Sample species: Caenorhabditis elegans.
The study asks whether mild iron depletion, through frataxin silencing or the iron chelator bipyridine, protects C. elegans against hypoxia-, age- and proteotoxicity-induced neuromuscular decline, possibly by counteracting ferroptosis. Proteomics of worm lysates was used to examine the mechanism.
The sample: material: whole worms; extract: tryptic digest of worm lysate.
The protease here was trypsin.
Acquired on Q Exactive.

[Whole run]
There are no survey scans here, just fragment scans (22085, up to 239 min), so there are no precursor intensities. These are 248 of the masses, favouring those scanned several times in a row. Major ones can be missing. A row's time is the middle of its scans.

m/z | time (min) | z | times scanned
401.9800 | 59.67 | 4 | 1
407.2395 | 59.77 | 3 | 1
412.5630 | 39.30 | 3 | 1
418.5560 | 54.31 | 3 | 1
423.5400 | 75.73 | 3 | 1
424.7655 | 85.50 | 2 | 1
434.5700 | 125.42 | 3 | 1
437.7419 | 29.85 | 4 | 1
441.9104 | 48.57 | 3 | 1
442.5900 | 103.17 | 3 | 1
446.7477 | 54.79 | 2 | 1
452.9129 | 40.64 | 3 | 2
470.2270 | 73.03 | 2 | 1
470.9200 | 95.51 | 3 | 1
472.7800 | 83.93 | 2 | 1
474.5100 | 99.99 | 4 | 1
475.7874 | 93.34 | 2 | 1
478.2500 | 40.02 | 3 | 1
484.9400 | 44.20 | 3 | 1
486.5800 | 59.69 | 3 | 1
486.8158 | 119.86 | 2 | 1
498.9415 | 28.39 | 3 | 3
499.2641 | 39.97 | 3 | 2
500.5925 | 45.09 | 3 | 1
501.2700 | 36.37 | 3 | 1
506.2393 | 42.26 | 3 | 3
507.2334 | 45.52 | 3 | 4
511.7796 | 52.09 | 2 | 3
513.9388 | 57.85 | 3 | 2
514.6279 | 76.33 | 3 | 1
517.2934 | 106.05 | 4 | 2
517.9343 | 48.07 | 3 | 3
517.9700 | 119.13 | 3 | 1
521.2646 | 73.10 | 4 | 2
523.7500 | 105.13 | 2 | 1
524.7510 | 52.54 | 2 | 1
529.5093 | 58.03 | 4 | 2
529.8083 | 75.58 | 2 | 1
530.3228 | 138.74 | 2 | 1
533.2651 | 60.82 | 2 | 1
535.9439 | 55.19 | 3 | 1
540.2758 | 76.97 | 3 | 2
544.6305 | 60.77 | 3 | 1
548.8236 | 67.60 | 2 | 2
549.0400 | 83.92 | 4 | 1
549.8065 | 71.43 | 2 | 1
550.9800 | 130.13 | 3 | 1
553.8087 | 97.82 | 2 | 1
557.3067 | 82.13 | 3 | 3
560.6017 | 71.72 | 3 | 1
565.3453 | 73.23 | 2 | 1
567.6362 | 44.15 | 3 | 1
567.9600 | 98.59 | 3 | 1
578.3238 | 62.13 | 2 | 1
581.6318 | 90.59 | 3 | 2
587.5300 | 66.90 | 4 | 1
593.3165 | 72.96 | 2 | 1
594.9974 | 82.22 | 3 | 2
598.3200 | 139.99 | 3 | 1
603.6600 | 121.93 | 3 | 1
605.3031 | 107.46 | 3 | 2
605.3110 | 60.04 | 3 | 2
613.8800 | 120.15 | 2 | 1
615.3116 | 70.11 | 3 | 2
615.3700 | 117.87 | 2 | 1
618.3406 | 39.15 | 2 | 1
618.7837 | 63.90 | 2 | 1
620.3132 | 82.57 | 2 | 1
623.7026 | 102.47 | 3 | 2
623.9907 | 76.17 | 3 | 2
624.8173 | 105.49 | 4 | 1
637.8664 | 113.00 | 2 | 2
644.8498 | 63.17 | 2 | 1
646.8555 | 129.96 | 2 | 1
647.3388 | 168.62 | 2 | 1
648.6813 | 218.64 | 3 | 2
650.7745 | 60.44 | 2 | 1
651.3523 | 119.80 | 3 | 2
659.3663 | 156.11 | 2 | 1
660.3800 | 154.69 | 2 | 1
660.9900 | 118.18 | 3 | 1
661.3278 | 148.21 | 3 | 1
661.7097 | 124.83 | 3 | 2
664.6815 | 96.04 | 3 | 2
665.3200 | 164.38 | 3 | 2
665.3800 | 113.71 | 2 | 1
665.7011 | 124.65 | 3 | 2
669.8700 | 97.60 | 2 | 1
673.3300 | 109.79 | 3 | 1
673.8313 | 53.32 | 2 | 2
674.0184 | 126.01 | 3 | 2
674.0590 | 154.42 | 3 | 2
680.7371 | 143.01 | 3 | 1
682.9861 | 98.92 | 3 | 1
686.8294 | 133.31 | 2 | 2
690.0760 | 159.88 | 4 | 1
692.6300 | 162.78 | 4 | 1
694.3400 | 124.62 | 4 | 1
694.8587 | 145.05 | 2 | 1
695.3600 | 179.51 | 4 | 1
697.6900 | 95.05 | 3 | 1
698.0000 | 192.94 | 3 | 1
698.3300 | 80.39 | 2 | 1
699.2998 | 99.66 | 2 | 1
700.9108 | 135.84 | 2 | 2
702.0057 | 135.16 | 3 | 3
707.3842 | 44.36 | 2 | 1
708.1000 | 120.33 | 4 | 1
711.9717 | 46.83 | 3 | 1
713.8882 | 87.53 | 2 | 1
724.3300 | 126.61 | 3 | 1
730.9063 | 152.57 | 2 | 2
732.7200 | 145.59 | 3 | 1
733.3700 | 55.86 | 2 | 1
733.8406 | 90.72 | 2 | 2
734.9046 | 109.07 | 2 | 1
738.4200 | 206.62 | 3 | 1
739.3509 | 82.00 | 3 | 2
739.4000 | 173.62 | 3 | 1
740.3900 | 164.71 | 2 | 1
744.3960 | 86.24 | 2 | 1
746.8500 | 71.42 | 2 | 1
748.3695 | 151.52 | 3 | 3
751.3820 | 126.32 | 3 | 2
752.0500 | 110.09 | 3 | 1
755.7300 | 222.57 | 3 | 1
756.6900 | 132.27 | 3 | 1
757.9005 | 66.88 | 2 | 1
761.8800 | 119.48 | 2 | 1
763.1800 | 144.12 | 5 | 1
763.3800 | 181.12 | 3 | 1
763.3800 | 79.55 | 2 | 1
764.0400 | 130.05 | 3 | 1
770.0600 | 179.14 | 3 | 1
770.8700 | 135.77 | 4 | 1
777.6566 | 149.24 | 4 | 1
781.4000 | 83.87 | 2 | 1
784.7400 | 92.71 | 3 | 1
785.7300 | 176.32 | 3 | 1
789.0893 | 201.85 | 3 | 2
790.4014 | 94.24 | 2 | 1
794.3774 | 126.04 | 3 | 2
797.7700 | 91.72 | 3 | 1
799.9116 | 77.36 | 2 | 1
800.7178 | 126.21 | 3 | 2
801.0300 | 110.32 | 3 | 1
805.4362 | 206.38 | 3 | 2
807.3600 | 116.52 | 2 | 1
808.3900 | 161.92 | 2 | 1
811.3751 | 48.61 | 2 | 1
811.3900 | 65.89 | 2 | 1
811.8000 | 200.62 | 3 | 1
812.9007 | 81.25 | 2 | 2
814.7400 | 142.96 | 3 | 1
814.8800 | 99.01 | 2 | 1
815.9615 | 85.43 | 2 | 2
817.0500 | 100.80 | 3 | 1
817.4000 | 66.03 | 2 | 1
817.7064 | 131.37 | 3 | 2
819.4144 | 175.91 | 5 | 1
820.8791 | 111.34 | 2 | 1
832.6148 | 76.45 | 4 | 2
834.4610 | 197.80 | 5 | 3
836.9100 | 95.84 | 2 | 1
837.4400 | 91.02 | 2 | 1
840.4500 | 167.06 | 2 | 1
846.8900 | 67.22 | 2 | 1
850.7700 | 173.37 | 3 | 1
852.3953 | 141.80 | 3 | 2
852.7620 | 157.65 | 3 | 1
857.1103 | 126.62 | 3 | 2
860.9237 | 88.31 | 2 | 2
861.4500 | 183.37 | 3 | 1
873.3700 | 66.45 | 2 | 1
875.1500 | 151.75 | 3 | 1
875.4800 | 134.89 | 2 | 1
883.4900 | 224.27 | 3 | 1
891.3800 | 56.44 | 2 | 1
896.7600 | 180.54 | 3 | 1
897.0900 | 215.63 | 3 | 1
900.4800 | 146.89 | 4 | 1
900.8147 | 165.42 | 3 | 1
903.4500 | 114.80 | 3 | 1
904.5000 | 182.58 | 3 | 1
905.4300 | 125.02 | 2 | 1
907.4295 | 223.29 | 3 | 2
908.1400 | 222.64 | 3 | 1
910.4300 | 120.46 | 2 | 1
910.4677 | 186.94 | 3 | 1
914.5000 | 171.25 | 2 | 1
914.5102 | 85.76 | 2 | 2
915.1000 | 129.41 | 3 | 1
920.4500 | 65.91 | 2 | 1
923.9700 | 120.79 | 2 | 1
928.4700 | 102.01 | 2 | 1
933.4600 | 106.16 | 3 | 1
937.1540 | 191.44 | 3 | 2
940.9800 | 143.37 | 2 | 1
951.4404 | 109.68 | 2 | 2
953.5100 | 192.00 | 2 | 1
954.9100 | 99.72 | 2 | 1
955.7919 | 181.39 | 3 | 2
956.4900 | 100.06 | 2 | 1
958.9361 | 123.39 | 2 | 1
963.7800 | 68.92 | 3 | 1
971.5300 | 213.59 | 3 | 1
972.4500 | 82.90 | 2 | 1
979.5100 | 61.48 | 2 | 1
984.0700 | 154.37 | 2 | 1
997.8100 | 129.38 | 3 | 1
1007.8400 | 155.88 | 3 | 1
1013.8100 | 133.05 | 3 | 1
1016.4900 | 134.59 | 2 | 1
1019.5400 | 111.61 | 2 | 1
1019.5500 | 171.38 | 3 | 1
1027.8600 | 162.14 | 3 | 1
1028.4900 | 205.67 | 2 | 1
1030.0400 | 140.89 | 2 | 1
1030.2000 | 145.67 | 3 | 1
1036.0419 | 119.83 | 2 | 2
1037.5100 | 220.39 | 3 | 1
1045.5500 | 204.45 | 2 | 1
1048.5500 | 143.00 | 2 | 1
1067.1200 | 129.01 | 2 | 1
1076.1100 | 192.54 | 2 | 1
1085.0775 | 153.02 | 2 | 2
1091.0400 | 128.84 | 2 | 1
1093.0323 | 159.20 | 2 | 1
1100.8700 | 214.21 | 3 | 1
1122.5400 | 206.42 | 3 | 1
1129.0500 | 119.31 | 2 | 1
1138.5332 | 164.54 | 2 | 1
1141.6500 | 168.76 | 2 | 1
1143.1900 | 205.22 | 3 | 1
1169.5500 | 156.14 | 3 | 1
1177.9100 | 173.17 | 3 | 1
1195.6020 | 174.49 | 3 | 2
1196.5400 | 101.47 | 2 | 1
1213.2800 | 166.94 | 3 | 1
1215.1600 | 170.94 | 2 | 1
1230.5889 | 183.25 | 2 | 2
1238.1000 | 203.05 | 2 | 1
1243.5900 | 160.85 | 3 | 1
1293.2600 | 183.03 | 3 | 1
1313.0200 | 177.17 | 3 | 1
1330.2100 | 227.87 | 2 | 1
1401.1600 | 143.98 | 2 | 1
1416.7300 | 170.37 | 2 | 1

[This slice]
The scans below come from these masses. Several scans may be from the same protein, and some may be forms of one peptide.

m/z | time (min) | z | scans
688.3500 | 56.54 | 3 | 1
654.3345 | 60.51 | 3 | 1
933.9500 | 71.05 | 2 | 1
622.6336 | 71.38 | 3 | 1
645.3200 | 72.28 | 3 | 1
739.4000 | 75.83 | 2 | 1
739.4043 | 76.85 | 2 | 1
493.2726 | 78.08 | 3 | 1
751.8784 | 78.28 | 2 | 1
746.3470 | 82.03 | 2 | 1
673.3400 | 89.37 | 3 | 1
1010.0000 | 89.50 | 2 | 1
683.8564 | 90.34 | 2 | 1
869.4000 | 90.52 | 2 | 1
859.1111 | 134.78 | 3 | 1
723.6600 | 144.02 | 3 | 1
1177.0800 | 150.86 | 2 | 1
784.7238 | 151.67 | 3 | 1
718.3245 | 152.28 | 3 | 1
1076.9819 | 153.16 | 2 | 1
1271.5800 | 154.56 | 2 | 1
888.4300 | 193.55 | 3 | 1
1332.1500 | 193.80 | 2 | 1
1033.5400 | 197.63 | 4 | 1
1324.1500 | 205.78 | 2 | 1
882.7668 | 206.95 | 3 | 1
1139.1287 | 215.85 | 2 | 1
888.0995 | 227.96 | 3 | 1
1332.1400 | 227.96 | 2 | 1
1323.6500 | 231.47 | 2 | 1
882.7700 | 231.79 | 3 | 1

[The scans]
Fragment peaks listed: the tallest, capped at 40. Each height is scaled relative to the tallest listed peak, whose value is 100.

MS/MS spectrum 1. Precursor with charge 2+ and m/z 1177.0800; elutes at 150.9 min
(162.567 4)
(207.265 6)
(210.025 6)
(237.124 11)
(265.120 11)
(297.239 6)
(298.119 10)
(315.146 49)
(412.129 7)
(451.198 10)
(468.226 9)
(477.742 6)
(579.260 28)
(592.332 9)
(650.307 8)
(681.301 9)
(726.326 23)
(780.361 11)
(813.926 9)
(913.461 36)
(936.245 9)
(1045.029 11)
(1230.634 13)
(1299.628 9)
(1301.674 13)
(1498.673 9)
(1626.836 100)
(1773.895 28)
Matches:
  TYWQFPLDAFAVGTYSETKK with an M+1 precursor (0.90)
From: Aspartic protease 1 (asp-1, G5EEI4)
Labelled peaks:
y(5)	592.33
y(8)	913.46
y(11)	1230.63
y(12)	1301.67
y(15)	1626.84
y(15)^2	813.93
y(16)	1773.90
b(2)	265.12
b(3)	451.20
b(4)	579.26
b(5)	726.33
a(2)	237.12
int WQ	315.15

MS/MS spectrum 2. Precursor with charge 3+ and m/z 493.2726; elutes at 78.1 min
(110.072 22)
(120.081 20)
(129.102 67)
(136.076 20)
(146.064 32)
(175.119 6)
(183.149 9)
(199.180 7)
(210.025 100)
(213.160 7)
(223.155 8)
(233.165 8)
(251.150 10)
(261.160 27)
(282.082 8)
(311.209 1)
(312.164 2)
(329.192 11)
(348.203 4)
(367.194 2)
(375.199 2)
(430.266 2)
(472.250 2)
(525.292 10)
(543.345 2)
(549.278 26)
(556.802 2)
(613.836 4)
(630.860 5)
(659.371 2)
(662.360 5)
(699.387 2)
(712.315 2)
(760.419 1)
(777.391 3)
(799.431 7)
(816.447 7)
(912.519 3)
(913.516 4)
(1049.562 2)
Matches:
  SKLTISADLGYGPR (0.99)
From: peptidylprolyl isomerase (fkb-2, Q9U2Q8)
Labelled peaks:
y(1)	175.12
y(3)	329.19
y(5)	549.28
y(6)	662.36
y(7)	777.39
b(4)	430.27
b(5)	543.35
b(8)	816.45
y(3)-NH3	312.16
b(3)-H2O	311.21
b(8)-NH3	799.43
Y immonium	136.08

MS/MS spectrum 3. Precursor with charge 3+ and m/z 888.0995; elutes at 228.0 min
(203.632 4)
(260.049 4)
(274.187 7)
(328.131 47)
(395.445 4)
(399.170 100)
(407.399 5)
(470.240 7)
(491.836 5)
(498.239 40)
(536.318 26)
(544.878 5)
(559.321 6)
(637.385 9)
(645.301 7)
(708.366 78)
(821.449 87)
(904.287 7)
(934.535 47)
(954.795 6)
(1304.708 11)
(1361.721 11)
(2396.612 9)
Matches:
  C(+57.02)ALAVFSM(+15.99)GSGGFGPSWILGDTFIR (0.90)
From: Aspartic protease 1 (asp-1, G5EEI4)
Labelled peaks:
y(4)	536.32
y(6)	708.37
y(7)	821.45
y(8)	934.54
y(11)	1304.71
y(12)	1361.72

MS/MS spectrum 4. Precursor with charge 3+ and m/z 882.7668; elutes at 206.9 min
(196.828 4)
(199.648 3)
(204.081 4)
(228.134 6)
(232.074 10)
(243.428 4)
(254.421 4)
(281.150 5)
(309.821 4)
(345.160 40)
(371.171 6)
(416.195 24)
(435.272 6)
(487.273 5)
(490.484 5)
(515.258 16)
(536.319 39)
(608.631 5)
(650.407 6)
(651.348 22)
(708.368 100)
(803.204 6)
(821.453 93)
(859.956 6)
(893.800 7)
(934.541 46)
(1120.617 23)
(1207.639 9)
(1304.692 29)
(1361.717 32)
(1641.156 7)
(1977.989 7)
Relative to scan 3, the neutral mass is about 16.00 Da lighter. Shared peaks include that scan's y(4), y(6), y(7), y(8), y(11) and y(12).
Matches:
  C(+57.02)ALAVFSMGSGGFGPSWILGDTFIR (0.99)
From: Aspartic protease 1 (asp-1, G5EEI4)
Labelled peaks:
y(3)	435.27
y(4)	536.32
y(5)	651.35
y(6)	708.37
y(7)	821.45
y(8)	934.54
y(9)	1120.62
y(10)	1207.64
y(11)	1304.69
y(12)	1361.72
b(2)	232.07
b(3)	345.16
b(4)	416.20
b(5)	515.26
a(2)	204.08
a(5)	487.27
int PSW	371.17

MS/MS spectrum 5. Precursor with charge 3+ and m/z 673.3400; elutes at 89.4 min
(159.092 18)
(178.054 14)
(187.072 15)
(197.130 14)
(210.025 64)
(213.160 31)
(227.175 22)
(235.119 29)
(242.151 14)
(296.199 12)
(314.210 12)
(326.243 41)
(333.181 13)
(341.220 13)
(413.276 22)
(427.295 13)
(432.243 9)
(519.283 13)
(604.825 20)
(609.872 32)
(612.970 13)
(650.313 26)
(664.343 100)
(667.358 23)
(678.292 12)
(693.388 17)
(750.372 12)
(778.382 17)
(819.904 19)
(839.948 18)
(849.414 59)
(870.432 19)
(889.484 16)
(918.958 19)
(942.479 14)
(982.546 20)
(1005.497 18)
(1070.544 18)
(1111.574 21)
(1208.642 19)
Matches:
  GEVIKGWDQGVAQMSVGEK (0.99)
From: peptidylprolyl isomerase (fkb-2, Q9U2Q8)
Labelled peaks:
y(3)	333.18
y(4)	432.24
y(5)	519.28
y(6)	650.31
y(7)	778.38
y(8)	849.41
y(10)	1005.50
b(2)	187.07
b(10)	1070.54
b(14)^2	750.37
W immonium	159.09

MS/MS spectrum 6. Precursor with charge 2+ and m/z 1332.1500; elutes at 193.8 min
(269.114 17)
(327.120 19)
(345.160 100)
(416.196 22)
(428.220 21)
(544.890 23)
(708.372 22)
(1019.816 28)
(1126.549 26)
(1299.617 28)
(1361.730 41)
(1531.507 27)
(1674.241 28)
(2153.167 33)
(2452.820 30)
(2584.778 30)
Matches:
  C(+57.02)ALAVFSM(+15.99)GSGGFGPSWILGDTFIR with an M+1 precursor (0.60)
From: Aspartic protease 1 (asp-1, G5EEI4), if the peptide is right
Labelled peaks:
y(6)	708.37
y(12)	1361.73
b(3)	345.16
b(4)	416.20

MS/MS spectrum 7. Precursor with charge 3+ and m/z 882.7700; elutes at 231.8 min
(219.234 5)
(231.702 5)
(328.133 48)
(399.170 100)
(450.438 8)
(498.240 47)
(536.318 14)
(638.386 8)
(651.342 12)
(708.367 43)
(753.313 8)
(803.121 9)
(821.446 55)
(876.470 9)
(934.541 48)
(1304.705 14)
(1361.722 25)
Same precursor as scan 4, but 25 min later. The peaks in common include that scan's y(4), y(5), y(6), y(7), y(8), y(11) and y(12).
Matches:
  C(+57.02)ALAVFSMGSGGFGPSWILGDTFIR (0.90)
From: Aspartic protease 1 (asp-1, G5EEI4)
Labelled peaks:
y(4)	536.32
y(5)	651.34
y(6)	708.37
y(7)	821.45
y(8)	934.54
y(11)	1304.71
y(12)	1361.72

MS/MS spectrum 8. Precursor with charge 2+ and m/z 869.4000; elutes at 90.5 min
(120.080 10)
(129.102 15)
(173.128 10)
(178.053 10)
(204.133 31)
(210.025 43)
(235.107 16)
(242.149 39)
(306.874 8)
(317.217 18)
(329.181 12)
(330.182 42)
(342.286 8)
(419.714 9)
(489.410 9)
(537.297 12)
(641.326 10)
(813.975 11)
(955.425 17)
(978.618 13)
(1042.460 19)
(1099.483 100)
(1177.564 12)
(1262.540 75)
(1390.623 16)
Matches:
  FSIQYGSGSC(+57.02)NGYLGK (0.99)
From: Aspartic protease 1 (asp-1, G5EEI4)
Labelled peaks:
y(2)	204.13
y(3)	317.22
y(5)	537.30
y(9)	955.43
y(10)	1042.46
y(11)	1099.48
y(12)	1262.54
b(2)	235.11
y(1)-H2O	129.10
b(3)-H2O	330.18
int IQ	242.15
int SIQ	329.18
F immonium	120.08

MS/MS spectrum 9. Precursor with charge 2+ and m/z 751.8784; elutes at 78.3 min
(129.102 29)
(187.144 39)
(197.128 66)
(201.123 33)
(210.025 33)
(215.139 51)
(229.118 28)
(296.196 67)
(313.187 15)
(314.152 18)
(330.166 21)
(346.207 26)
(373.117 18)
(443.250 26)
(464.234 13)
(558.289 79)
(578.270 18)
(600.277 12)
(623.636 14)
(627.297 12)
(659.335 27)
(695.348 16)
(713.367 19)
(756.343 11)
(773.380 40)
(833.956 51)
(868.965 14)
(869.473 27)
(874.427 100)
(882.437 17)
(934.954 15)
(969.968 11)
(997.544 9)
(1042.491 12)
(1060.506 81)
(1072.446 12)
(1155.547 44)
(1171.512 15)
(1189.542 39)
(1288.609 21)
Matches:
  ITVEWTNTPDGAAK (0.99)
From: Major sperm protein 49 (msp-49, Q18461) (or a close relative)
Labelled peaks:
y(4)	346.21
y(6)	558.29
y(7)	659.34
y(8)	773.38
y(9)	874.43
y(10)	1060.51
y(11)	1189.54
y(12)	1288.61
b(2)	215.14
b(4)	443.25
y(1)-H2O	129.10
y(2)-NH3	201.12
y(8)-NH3	756.34
y(10)-H2O	1042.49
b(2)-H2O	197.13
b(3)-H2O	296.20
a(2)	187.14
int VE	229.12
int TVE	330.17

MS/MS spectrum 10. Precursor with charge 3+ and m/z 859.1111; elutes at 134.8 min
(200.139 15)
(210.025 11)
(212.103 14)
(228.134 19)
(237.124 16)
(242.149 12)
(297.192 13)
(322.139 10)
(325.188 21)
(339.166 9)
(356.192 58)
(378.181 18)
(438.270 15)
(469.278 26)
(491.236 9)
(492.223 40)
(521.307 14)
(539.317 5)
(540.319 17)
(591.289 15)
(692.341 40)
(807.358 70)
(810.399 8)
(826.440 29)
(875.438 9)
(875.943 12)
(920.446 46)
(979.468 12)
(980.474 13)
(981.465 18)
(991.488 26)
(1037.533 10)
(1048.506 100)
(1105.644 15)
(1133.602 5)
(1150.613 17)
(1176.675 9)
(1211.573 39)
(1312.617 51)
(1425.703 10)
Matches:
  NLQIAQGTPGGLITYGAIDTVNC(+57.02)AK (0.99)
From: Aspartic protease 1 (asp-1, G5EEI4)
Labelled peaks:
y(3)	378.18
y(4)	492.22
y(5)	591.29
y(6)	692.34
y(7)	807.36
y(8)	920.45
y(9)	991.49
y(10)	1048.51
y(11)	1211.57
y(12)	1312.62
y(13)	1425.70
y(17)^2	875.44
b(2)	228.13
b(3)	356.19
b(4)	469.28
b(5)	540.32
b(8)	826.44
b(11)	1037.53
b(12)	1150.61
b(3)-NH3	339.17
b(12)-NH3	1133.60
a(2)	200.14
int PGG	212.10
int LQ	242.15
int TYG	322.14
int PGGL	325.19
int PGGLI	438.27
int PGGLIT	539.32
y(17)^2 M+1	875.94

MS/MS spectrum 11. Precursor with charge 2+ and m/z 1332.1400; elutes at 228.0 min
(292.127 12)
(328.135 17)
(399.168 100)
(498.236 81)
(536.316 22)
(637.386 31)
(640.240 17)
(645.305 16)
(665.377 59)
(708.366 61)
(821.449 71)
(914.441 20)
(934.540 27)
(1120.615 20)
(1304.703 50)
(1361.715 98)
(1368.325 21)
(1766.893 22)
Matches:
  C(+57.02)ALAVFSM(+15.99)GSGGFGPSWILGDTFIR with an M+1 precursor (0.90)
From: Aspartic protease 1 (asp-1, G5EEI4)
Labelled peaks:
y(4)	536.32
y(6)	708.37
y(7)	821.45
y(8)	934.54
y(9)	1120.62
y(11)	1304.70
y(12)	1361.72
y(17)	1766.89

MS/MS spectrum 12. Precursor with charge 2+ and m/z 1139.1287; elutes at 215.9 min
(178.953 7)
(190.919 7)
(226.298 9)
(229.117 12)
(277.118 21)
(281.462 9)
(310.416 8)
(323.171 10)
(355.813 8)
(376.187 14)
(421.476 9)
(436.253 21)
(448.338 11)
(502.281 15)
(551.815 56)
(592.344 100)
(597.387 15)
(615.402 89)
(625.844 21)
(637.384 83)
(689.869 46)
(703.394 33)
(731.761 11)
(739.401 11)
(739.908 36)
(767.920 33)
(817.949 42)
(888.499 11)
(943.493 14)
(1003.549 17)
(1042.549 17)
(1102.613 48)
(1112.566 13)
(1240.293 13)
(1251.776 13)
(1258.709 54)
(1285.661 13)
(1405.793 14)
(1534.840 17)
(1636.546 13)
Matches:
  GVPPQIPANATLVFEVELLGVN (0.60)
From: peptidylprolyl isomerase (fkb-2, Q9U2Q8), if the peptide is right
Labelled peaks:
b(6)	592.34
b(13)	1258.71
b(14)	1405.79
b(15)	1534.84

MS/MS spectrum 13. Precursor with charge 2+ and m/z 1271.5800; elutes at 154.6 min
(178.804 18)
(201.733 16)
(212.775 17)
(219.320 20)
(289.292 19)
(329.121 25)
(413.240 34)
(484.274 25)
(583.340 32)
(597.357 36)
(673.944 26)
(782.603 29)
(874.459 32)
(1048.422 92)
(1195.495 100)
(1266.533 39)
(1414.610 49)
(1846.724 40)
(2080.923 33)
Matches:
  EAVLLAVSC(+57.02)DAFAFGQEDTNNDR (0.90)
From: Major sperm protein 49 (msp-49, Q18461) (or a close relative)
Labelled peaks:
y(9)	1048.42
y(10)	1195.50
y(11)	1266.53
y(16)	1846.72
b(4)	413.24
b(6)	597.36

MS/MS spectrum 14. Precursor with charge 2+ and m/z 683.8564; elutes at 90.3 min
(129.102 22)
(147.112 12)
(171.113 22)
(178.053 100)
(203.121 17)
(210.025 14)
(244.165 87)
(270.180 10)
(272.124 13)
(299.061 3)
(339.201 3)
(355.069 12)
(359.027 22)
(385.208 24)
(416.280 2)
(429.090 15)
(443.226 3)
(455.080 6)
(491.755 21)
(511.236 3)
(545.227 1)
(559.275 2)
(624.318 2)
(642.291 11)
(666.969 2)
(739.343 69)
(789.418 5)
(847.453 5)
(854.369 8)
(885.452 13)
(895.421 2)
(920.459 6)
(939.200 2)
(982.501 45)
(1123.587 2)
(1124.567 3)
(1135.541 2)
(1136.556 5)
Matches:
  LGVDPPC(+57.02)GVLDPK (0.99)
From: Major sperm protein 49 (msp-49, Q18461) (or a close relative)
Labelled peaks:
y(1)	147.11
y(2)	244.17
y(8)	885.45
y(8)^2	443.23
y(9)	982.50
y(9)^2	491.76
b(2)	171.11
b(3)	270.18
b(4)	385.21
b(7)	739.34
y(1)-H2O	129.10
int GVD	272.12
int PPC(+57.02)GV	511.24
int PPC(+57.02)GVL	624.32
int PC(+57.02)GVLD	642.29

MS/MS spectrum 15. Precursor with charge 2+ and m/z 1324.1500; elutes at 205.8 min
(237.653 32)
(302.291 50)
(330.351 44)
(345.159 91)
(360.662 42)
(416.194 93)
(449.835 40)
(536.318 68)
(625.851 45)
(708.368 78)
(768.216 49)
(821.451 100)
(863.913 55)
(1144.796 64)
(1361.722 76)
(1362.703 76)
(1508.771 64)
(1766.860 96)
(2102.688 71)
Matches:
  C(+57.02)ALAVFSMGSGGFGPSWILGDTFIR with an M+1 precursor (0.90)
From: Aspartic protease 1 (asp-1, G5EEI4)
Labelled peaks:
y(4)	536.32
y(6)	708.37
y(7)	821.45
y(12)	1361.72
y(13)	1508.77
y(17)	1766.86
b(3)	345.16
b(4)	416.19

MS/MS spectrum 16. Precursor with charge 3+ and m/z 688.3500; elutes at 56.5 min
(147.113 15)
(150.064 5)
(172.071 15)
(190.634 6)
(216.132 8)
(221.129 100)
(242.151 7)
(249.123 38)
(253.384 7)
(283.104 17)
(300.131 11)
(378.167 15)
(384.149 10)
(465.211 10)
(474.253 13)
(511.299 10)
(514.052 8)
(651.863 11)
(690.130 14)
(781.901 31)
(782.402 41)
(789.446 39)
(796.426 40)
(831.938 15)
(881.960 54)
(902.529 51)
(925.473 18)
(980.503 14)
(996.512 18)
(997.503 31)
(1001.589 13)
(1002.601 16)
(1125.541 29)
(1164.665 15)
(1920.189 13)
Matches:
  NGQTVTC(+57.02)HYVLTLENGKK with an M+1 precursor (0.90)
From: peptidylprolyl isomerase (fkb-2, Q9U2Q8)
Labelled peaks:
y(1)	147.11
y(7)	789.45
y(8)	902.53
y(9)	1001.59
y(10)	1164.67
y(13)^2	781.90
y(15)^2	881.96
b(2)	172.07
b(3)	300.13
b(3)-NH3	283.10
b(4)-NH3	384.15
y(13)^2 M+1	782.40
y(9) M+1	1002.60

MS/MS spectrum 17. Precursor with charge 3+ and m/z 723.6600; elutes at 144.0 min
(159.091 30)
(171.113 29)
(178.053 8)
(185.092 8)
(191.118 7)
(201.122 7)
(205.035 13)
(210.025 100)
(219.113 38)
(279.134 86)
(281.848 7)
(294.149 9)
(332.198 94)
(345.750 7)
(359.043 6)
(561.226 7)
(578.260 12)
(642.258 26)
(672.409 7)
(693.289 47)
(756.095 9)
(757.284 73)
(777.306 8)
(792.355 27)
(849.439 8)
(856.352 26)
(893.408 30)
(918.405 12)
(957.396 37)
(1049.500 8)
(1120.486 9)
Matches:
  AVFDWSTELYTVDC(+57.02)STM(+15.99)K (0.90)
From: Aspartic protease 1 (asp-1, G5EEI4)
Labelled peaks:
y(2)	294.15
y(5)	642.26
y(6)	757.28
y(7)	856.35
y(8)	957.40
y(9)	1120.49
b(2)	171.11
b(9)	1049.50
y(5)-CH4SO	578.26
y(6)-CH4SO	693.29
y(7)-CH4SO	792.36
y(8)-CH4SO	893.41
b(8)-H2O	918.41
W immonium	159.09

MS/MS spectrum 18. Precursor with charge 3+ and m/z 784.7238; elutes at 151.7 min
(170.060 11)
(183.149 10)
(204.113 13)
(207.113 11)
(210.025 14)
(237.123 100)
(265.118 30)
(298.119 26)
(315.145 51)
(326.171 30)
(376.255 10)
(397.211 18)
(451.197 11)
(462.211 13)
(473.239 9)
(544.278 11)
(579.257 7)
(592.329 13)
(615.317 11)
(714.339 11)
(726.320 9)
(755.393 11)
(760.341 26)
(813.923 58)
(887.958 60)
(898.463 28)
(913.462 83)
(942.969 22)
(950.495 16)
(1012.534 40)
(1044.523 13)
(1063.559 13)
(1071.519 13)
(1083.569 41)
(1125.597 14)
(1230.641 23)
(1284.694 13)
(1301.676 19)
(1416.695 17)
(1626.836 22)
Matches:
  TYWQFPLDAFAVGTYSETKK (0.99)
From: Aspartic protease 1 (asp-1, G5EEI4)
Labelled peaks:
y(3)	376.26
y(5)	592.33
y(6)	755.39
y(8)	913.46
y(9)	1012.53
y(10)	1083.57
y(11)	1230.64
y(12)	1301.68
y(13)	1416.70
y(15)	1626.84
y(15)^2	813.92
y(18)^2	1044.52
b(2)	265.12
b(3)	451.20
b(4)	579.26
b(5)	726.32
y(17)-NH3^2	942.97
a(2)	237.12
int WQ	315.15
int PLD	326.17
int PLDA	397.21
int WQF	462.21
int FPLD	473.24
int PLDAF	544.28
int PLDAFA	615.32

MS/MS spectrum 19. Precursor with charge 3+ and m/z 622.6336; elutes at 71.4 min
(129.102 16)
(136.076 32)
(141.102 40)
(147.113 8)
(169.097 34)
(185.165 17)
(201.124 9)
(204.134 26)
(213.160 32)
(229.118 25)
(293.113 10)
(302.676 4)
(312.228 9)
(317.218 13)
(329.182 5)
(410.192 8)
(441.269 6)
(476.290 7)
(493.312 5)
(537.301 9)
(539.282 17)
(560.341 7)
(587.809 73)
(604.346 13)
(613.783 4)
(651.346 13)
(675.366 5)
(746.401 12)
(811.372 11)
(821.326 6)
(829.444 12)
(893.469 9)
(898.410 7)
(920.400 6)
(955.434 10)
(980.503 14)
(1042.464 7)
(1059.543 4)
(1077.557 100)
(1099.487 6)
Against scan 8, this peptide measures about 128.09 Da heavier. Shared peaks include scan 8's y(2), y(3), y(5), y(9), y(10) and y(11).
Matches:
  KFSIQYGSGSC(+57.02)NGYLGK (0.99)
From: Aspartic protease 1 (asp-1, G5EEI4)
Labelled peaks:
y(1)	147.11
y(2)	204.13
y(3)	317.22
y(5)	537.30
y(6)	651.35
y(7)	811.37
y(8)	898.41
y(9)	955.43
y(10)	1042.46
y(11)	1099.49
b(4)	476.29
b(5)	604.35
b(5)^2	302.68
y(1)-H2O	129.10
int SIQ	329.18
Y immonium	136.08

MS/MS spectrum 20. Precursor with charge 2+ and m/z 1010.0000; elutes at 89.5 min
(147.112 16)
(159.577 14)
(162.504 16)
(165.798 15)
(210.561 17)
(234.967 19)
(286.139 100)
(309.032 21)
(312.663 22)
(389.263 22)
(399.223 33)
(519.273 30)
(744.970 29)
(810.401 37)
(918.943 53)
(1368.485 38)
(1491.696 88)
Matches:
  GEVIKGWDQGVAQMSVGEK with an M+1 precursor (0.90)
From: peptidylprolyl isomerase (fkb-2, Q9U2Q8)
Labelled peaks:
y(1)	147.11
y(5)	519.27
y(14)	1491.70
y(15)^2	810.40
b(3)	286.14
b(4)	399.22

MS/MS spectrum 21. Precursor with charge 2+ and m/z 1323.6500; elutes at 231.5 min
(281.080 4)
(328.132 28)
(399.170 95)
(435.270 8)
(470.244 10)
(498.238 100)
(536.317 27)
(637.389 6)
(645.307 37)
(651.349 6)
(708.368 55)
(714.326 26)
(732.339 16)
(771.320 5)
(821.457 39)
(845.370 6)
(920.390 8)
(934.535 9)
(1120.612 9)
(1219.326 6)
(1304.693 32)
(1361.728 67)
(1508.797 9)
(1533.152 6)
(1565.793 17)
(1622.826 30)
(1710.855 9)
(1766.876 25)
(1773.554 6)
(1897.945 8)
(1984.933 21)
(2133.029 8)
Same neutral mass as scan 7, at another charge and at about the same time. Shared peaks include scan 7's y(4), y(5), y(6), y(7), y(8), y(11) and y(12).
Matches:
  C(+57.02)ALAVFSMGSGGFGPSWILGDTFIR (0.99)
From: Aspartic protease 1 (asp-1, G5EEI4)
Labelled peaks:
y(3)	435.27
y(4)	536.32
y(5)	651.35
y(6)	708.37
y(7)	821.46
y(8)	934.54
y(9)	1120.61
y(11)	1304.69
y(12)	1361.73
y(13)	1508.80
y(14)	1565.79
y(15)	1622.83
y(17)	1766.88
y(18)	1897.95
y(19)	1984.93

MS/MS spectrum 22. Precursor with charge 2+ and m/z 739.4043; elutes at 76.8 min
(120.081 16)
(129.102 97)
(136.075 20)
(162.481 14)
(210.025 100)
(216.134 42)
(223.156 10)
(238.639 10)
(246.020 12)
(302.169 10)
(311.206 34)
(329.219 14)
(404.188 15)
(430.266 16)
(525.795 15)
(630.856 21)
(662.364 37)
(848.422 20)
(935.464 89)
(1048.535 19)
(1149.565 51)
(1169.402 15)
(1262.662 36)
Matches:
  SKLTISADLGYGPR (0.90)
From: peptidylprolyl isomerase (fkb-2, Q9U2Q8)
Labelled peaks:
y(6)	662.36
y(8)	848.42
y(9)	935.46
y(10)	1048.54
y(12)	1262.66
b(2)	216.13
b(3)	329.22
b(4)	430.27
b(3)-H2O	311.21
int TIS	302.17
Y immonium	136.08

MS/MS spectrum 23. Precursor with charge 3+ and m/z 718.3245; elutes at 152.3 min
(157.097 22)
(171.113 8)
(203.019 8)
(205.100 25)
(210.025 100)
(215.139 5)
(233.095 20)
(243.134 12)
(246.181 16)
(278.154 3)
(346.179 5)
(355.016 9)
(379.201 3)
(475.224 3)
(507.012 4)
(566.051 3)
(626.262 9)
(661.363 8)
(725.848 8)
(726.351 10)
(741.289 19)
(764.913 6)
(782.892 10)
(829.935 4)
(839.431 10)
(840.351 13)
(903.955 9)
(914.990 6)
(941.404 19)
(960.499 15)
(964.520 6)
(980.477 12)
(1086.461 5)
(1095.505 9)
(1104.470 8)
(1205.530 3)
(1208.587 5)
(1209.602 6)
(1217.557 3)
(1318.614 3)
Relative to scan 17, this peptide measures about 16.01 Da lighter. Shared peaks include that scan's b(2). Moved by the same mass: scan 17's y(5) to 626.26, y(6) to 741.29, y(7) to 840.35, y(8) to 941.40, y(9) to 1104.47.
Matches:
  AVFDWSTELYTVDC(+57.02)STMK (0.99)
From: Aspartic protease 1 (asp-1, G5EEI4)
Labelled peaks:
y(2)	278.15
y(3)	379.20
y(5)	626.26
y(6)	741.29
y(7)	840.35
y(8)	941.40
y(9)	1104.47
y(10)	1217.56
b(2)	171.11
y(9)-H2O	1086.46
Likely also present: TMLELLNQLDGFDSRGDVK/3 at m/z 717.70, with b(2) 233.10, y(2) 246.18, b(3) 346.18, b(4) 475.22, y(6) 661.36, y(9) 980.48, y(10) 1095.51, y(11) 1208.59

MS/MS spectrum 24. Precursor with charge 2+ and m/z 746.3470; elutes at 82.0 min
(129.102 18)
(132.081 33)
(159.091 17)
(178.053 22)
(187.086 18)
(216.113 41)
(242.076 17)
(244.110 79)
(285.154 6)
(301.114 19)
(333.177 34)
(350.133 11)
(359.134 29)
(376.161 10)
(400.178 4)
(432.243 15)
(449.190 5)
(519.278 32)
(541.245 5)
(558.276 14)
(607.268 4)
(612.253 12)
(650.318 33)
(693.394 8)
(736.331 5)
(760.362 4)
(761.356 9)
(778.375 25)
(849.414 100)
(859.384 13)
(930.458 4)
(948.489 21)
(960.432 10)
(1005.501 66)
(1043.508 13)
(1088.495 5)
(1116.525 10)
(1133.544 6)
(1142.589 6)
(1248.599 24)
Against scan 5, this peptide measures about 526.32 Da lighter. Shared peaks include that scan's y(3), y(4), y(5), y(6), y(7), y(8) and y(10).
Matches:
  GWDQGVAQMSVGEK (0.99)
From: peptidylprolyl isomerase (fkb-2, Q9U2Q8)
Labelled peaks:
y(3)	333.18
y(4)	432.24
y(5)	519.28
y(6)	650.32
y(7)	778.38
y(8)	849.41
y(9)	948.49
y(10)	1005.50
y(12)	1248.60
b(2)	244.11
b(3)	359.13
y(1)-H2O	129.10
y(7)-H2O	760.36
y(7)-NH3	761.36
y(11)-NH3	1116.53
y(11)-H2O^2	558.28
a(2)	216.11
int QGV	285.15
int DQG	301.11
W immonium	159.09

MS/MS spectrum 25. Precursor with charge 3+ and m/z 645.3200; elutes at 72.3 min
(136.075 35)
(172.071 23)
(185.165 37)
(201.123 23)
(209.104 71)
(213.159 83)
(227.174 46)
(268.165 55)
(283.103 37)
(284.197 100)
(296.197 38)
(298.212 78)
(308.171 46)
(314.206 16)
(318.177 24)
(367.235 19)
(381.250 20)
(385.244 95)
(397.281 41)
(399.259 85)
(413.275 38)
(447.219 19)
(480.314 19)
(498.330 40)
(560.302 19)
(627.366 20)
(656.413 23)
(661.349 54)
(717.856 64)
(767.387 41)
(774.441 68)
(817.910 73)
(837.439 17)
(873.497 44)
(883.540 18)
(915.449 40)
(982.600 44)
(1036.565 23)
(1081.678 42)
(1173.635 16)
Matches:
  NGQTVTC(+57.02)HYVLTLENGK (0.99)
From: peptidylprolyl isomerase (fkb-2, Q9U2Q8)
Labelled peaks:
y(3)	318.18
y(4)	447.22
y(5)	560.30
y(6)	661.35
y(7)	774.44
y(8)	873.50
y(9)	1036.57
y(10)	1173.64
y(12)^2	717.86
y(13)^2	767.39
y(14)^2	817.91
b(2)	172.07
b(3)-NH3	283.10
int VLT-H2O	296.20
int VLT	314.21
Y immonium	136.08

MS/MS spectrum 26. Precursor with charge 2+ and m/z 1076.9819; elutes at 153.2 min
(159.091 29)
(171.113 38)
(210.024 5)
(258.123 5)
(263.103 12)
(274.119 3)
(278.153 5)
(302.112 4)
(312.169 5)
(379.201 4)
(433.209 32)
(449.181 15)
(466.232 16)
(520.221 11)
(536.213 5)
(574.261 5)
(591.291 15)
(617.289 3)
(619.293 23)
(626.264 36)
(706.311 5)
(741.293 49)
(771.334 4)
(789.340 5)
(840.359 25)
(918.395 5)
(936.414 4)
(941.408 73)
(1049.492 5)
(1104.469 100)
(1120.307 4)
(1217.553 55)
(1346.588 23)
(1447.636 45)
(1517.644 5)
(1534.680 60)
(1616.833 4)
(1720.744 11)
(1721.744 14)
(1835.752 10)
Same neutral mass as scan 23, in a different charge state. The peaks in common include scan 23's y(2), y(3), y(5), y(6), y(7), y(8), y(9) and y(10).
Matches:
  AVFDWSTELYTVDC(+57.02)STMK (0.99)
From: Aspartic protease 1 (asp-1, G5EEI4)
Labelled peaks:
y(2)	278.15
y(3)	379.20
y(4)	466.23
y(5)	626.26
y(6)	741.29
y(7)	840.36
y(8)	941.41
y(9)	1104.47
y(10)	1217.55
y(11)	1346.59
y(12)	1447.64
y(13)	1534.68
y(14)	1720.74
y(15)^2	918.40
b(2)	171.11
b(4)	433.21
b(5)	619.29
b(8)	936.41
b(9)	1049.49
y(13)-NH3	1517.64
a(5)	591.29
int FD	263.10
int WS	274.12
int DW	302.11
int FDW	449.18
int FDWS	536.21
W immonium	159.09
y(14) M+1	1721.74

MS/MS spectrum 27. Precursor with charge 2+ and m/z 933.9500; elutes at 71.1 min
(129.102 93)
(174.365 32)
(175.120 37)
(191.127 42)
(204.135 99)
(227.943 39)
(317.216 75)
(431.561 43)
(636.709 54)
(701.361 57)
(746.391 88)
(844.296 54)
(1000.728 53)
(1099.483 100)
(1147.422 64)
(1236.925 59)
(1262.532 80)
Matches:
  KFSIQYGSGSC(+57.02)NGYLGK with an M+1 precursor (0.90)
From: Aspartic protease 1 (asp-1, G5EEI4)
Labelled peaks:
y(2)	204.14
y(3)	317.22
y(11)	1099.48
y(12)	1262.53
y(1)-H2O	129.10

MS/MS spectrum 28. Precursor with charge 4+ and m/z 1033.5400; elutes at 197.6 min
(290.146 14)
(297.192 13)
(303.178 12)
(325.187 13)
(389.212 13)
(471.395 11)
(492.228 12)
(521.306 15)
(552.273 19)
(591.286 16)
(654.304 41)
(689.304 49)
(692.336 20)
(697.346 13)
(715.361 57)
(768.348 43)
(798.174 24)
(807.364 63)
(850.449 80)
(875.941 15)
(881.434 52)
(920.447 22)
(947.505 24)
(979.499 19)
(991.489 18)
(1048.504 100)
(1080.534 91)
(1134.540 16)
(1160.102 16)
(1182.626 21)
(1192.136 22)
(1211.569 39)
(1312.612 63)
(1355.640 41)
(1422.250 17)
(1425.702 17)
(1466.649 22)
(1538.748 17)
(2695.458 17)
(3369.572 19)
Matches:
  QLDAPLFTVWLDRNLQIAQGTPGGLITYGAIDTVNC(+57.02)AK with an M+1 precursor (0.55)
  QLDAPLFTVWLDRN(+0.98)LQIAQGTPGGLITYGAIDTVNC(+57.02)AK (0.15)
  Q(+0.98)LDAPLFTVWLDRNLQIAQGTPGGLITYGAIDTVNC(+57.02)AK (0.10)
From: Aspartic protease 1 (asp-1, G5EEI4), if the peptide is right
Labelled peaks, assuming the first:
y(4)	492.23
y(5)	591.29
y(6)	692.34
y(7)	807.36
y(8)	920.45
y(9)	991.49
y(10)	1048.50
y(11)	1211.57
y(12)	1312.61
y(13)	1425.70
b(16)-NH3^2	947.51
b(21)-NH3^2	1182.63
int PGGL	325.19

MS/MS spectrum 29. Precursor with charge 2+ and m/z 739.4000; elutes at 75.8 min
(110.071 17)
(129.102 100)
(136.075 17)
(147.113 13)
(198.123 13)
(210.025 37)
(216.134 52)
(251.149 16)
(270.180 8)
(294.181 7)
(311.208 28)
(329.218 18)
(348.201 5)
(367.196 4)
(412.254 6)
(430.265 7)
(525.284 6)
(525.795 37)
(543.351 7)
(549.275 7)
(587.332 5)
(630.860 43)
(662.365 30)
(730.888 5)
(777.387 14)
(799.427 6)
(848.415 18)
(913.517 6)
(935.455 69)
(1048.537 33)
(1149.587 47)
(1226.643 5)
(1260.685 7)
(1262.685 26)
The same precursor as scan 22. Shared peaks include scan 22's b(2), b(3), b(4), y(6), y(8), y(9) and y(10).
Matches:
  SKLTISADLGYGPR (0.99)
From: peptidylprolyl isomerase (fkb-2, Q9U2Q8)
Labelled peaks:
y(5)	549.28
y(6)	662.37
y(7)	777.39
y(8)	848.42
y(9)	935.46
y(10)	1048.54
y(11)	1149.59
b(2)	216.13
b(3)	329.22
b(4)	430.27
b(5)	543.35
b(2)-H2O	198.12
b(3)-H2O	311.21
b(4)-H2O	412.25
precursor-NH3^2	730.89
Y immonium	136.08

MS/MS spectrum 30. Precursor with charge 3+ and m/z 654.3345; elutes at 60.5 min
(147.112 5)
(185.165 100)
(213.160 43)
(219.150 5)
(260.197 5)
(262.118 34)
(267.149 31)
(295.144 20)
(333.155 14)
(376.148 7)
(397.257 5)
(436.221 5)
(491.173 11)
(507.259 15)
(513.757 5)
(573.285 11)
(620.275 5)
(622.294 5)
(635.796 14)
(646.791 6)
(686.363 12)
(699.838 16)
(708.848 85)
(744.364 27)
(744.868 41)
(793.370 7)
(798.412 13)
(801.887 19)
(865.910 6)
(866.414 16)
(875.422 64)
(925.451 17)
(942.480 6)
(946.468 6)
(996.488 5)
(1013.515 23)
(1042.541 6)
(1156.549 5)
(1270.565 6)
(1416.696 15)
Matches:
  IVFNAPYDDKHTYHIK (0.90)
From: Major sperm protein 49 (msp-49, Q18461) (or a close relative)
Labelled peaks:
y(1)	147.11
y(2)	260.20
y(3)	397.26
y(6)	798.41
y(11)	1416.70
y(11)^2	708.85
y(12)^2	744.36
b(2)	213.16
y(11)-H2O^2	699.84
y(14)-H2O^2	865.91
y(14)-NH3^2	866.41
b(10)-H2O^2	573.29
a(2)	185.17
int FN	262.12
int FNA	333.16
int PYD	376.15
int PYDD	491.17
y(12)^2 M+1	744.87

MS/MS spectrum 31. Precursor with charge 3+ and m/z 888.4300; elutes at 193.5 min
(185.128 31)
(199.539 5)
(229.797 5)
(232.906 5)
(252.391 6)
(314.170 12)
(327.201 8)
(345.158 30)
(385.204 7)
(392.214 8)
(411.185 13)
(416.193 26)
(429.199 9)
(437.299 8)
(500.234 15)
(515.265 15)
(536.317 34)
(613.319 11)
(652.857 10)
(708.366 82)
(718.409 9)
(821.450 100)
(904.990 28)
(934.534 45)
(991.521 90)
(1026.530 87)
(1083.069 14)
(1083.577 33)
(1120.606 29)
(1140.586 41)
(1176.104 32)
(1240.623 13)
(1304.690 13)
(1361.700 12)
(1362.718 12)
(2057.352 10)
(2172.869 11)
Matches:
  C(+57.02)ALAVFSM(+15.99)GSGGFGPSWILGDTFIR with an M+1 precursor (0.90)
From: Aspartic protease 1 (asp-1, G5EEI4)
Labelled peaks:
y(4)	536.32
y(6)	708.37
y(7)	821.45
y(8)	934.53
y(9)	1120.61
y(11)	1304.69
y(11)^2	652.86
y(12)	1361.70
b(3)	345.16
b(4)	416.19
b(5)	515.27
int AL	185.13

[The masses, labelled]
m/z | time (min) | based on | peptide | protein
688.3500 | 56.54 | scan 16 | NGQTVTC(+57.02)HYVLTLENGKK with an M+1 precursor | fkb-2
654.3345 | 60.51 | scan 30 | IVFNAPYDDKHTYHIK | msp-49 (or a close relative)
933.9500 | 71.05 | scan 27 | KFSIQYGSGSC(+57.02)NGYLGK with an M+1 precursor | asp-1
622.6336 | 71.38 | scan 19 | KFSIQYGSGSC(+57.02)NGYLGK | asp-1
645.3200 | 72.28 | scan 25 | NGQTVTC(+57.02)HYVLTLENGK | fkb-2
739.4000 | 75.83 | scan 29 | SKLTISADLGYGPR | fkb-2
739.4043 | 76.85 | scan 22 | SKLTISADLGYGPR | fkb-2
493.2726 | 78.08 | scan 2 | SKLTISADLGYGPR | fkb-2
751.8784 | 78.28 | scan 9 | ITVEWTNTPDGAAK | msp-49 (or a close relative)
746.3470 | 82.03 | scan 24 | GWDQGVAQMSVGEK | fkb-2
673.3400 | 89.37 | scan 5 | GEVIKGWDQGVAQMSVGEK | fkb-2
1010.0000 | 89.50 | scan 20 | GEVIKGWDQGVAQMSVGEK with an M+1 precursor | fkb-2
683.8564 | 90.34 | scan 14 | LGVDPPC(+57.02)GVLDPK | msp-49 (or a close relative)
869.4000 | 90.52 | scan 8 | FSIQYGSGSC(+57.02)NGYLGK | asp-1
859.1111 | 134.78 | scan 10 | NLQIAQGTPGGLITYGAIDTVNC(+57.02)AK | asp-1
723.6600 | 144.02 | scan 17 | AVFDWSTELYTVDC(+57.02)STM(+15.99)K | asp-1
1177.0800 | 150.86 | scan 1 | TYWQFPLDAFAVGTYSETKK with an M+1 precursor | asp-1
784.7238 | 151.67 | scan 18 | TYWQFPLDAFAVGTYSETKK | asp-1
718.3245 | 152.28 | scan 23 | AVFDWSTELYTVDC(+57.02)STMK | asp-1
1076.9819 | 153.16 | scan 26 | AVFDWSTELYTVDC(+57.02)STMK | asp-1
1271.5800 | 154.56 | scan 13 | EAVLLAVSC(+57.02)DAFAFGQEDTNNDR | msp-49 (or a close relative)
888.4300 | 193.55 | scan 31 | C(+57.02)ALAVFSM(+15.99)GSGGFGPSWILGDTFIR with an M+1 precursor | asp-1
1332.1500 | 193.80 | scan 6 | C(+57.02)ALAVFSM(+15.99)GSGGFGPSWILGDTFIR with an M+1 precursor (uncertain) | asp-1, if the peptide is right
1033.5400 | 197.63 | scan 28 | QLDAPLFTVWLDRNLQIAQGTPGGLITYGAIDTVNC(+57.02)AK with an M+1 precursor (uncertain) | asp-1, if the peptide is right
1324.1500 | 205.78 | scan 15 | C(+57.02)ALAVFSMGSGGFGPSWILGDTFIR with an M+1 precursor | asp-1
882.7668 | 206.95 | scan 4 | C(+57.02)ALAVFSMGSGGFGPSWILGDTFIR | asp-1
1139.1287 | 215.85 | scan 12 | GVPPQIPANATLVFEVELLGVN (uncertain) | fkb-2, if the peptide is right
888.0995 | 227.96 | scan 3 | C(+57.02)ALAVFSM(+15.99)GSGGFGPSWILGDTFIR | asp-1
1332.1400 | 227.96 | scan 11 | C(+57.02)ALAVFSM(+15.99)GSGGFGPSWILGDTFIR with an M+1 precursor | asp-1
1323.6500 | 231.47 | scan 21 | C(+57.02)ALAVFSMGSGGFGPSWILGDTFIR | asp-1
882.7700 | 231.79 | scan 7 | C(+57.02)ALAVFSMGSGGFGPSWILGDTFIR | asp-1

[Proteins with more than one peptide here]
- Scans 1, 3, 4, 7, 8, 10, 11, 15, 17, 18, 19, 21, 23, 26, 27 and 31: 6 peptides of Aspartic protease 1 (asp-1, G5EEI4). These scans cover residues 131-147, 218-242, 253-272, 300-317 and 349-373 of its 396 residues. Scans 6 and 28 may belong here too.
- Scans 2, 5, 16, 20, 22, 24, 25 and 29: 5 peptides of peptidylprolyl isomerase (fkb-2, Q9U2Q8). These scans cover residues 19-36 and 54-86 of its 108 residues. Scan 12 may belong here too.
- Scans 9, 13, 14 and 30: 4 peptides of Major sperm protein 49 (msp-49, Q18461). These scans cover residues 18-33 and 54-103 of its 127 residues. Each could also come from a close relative.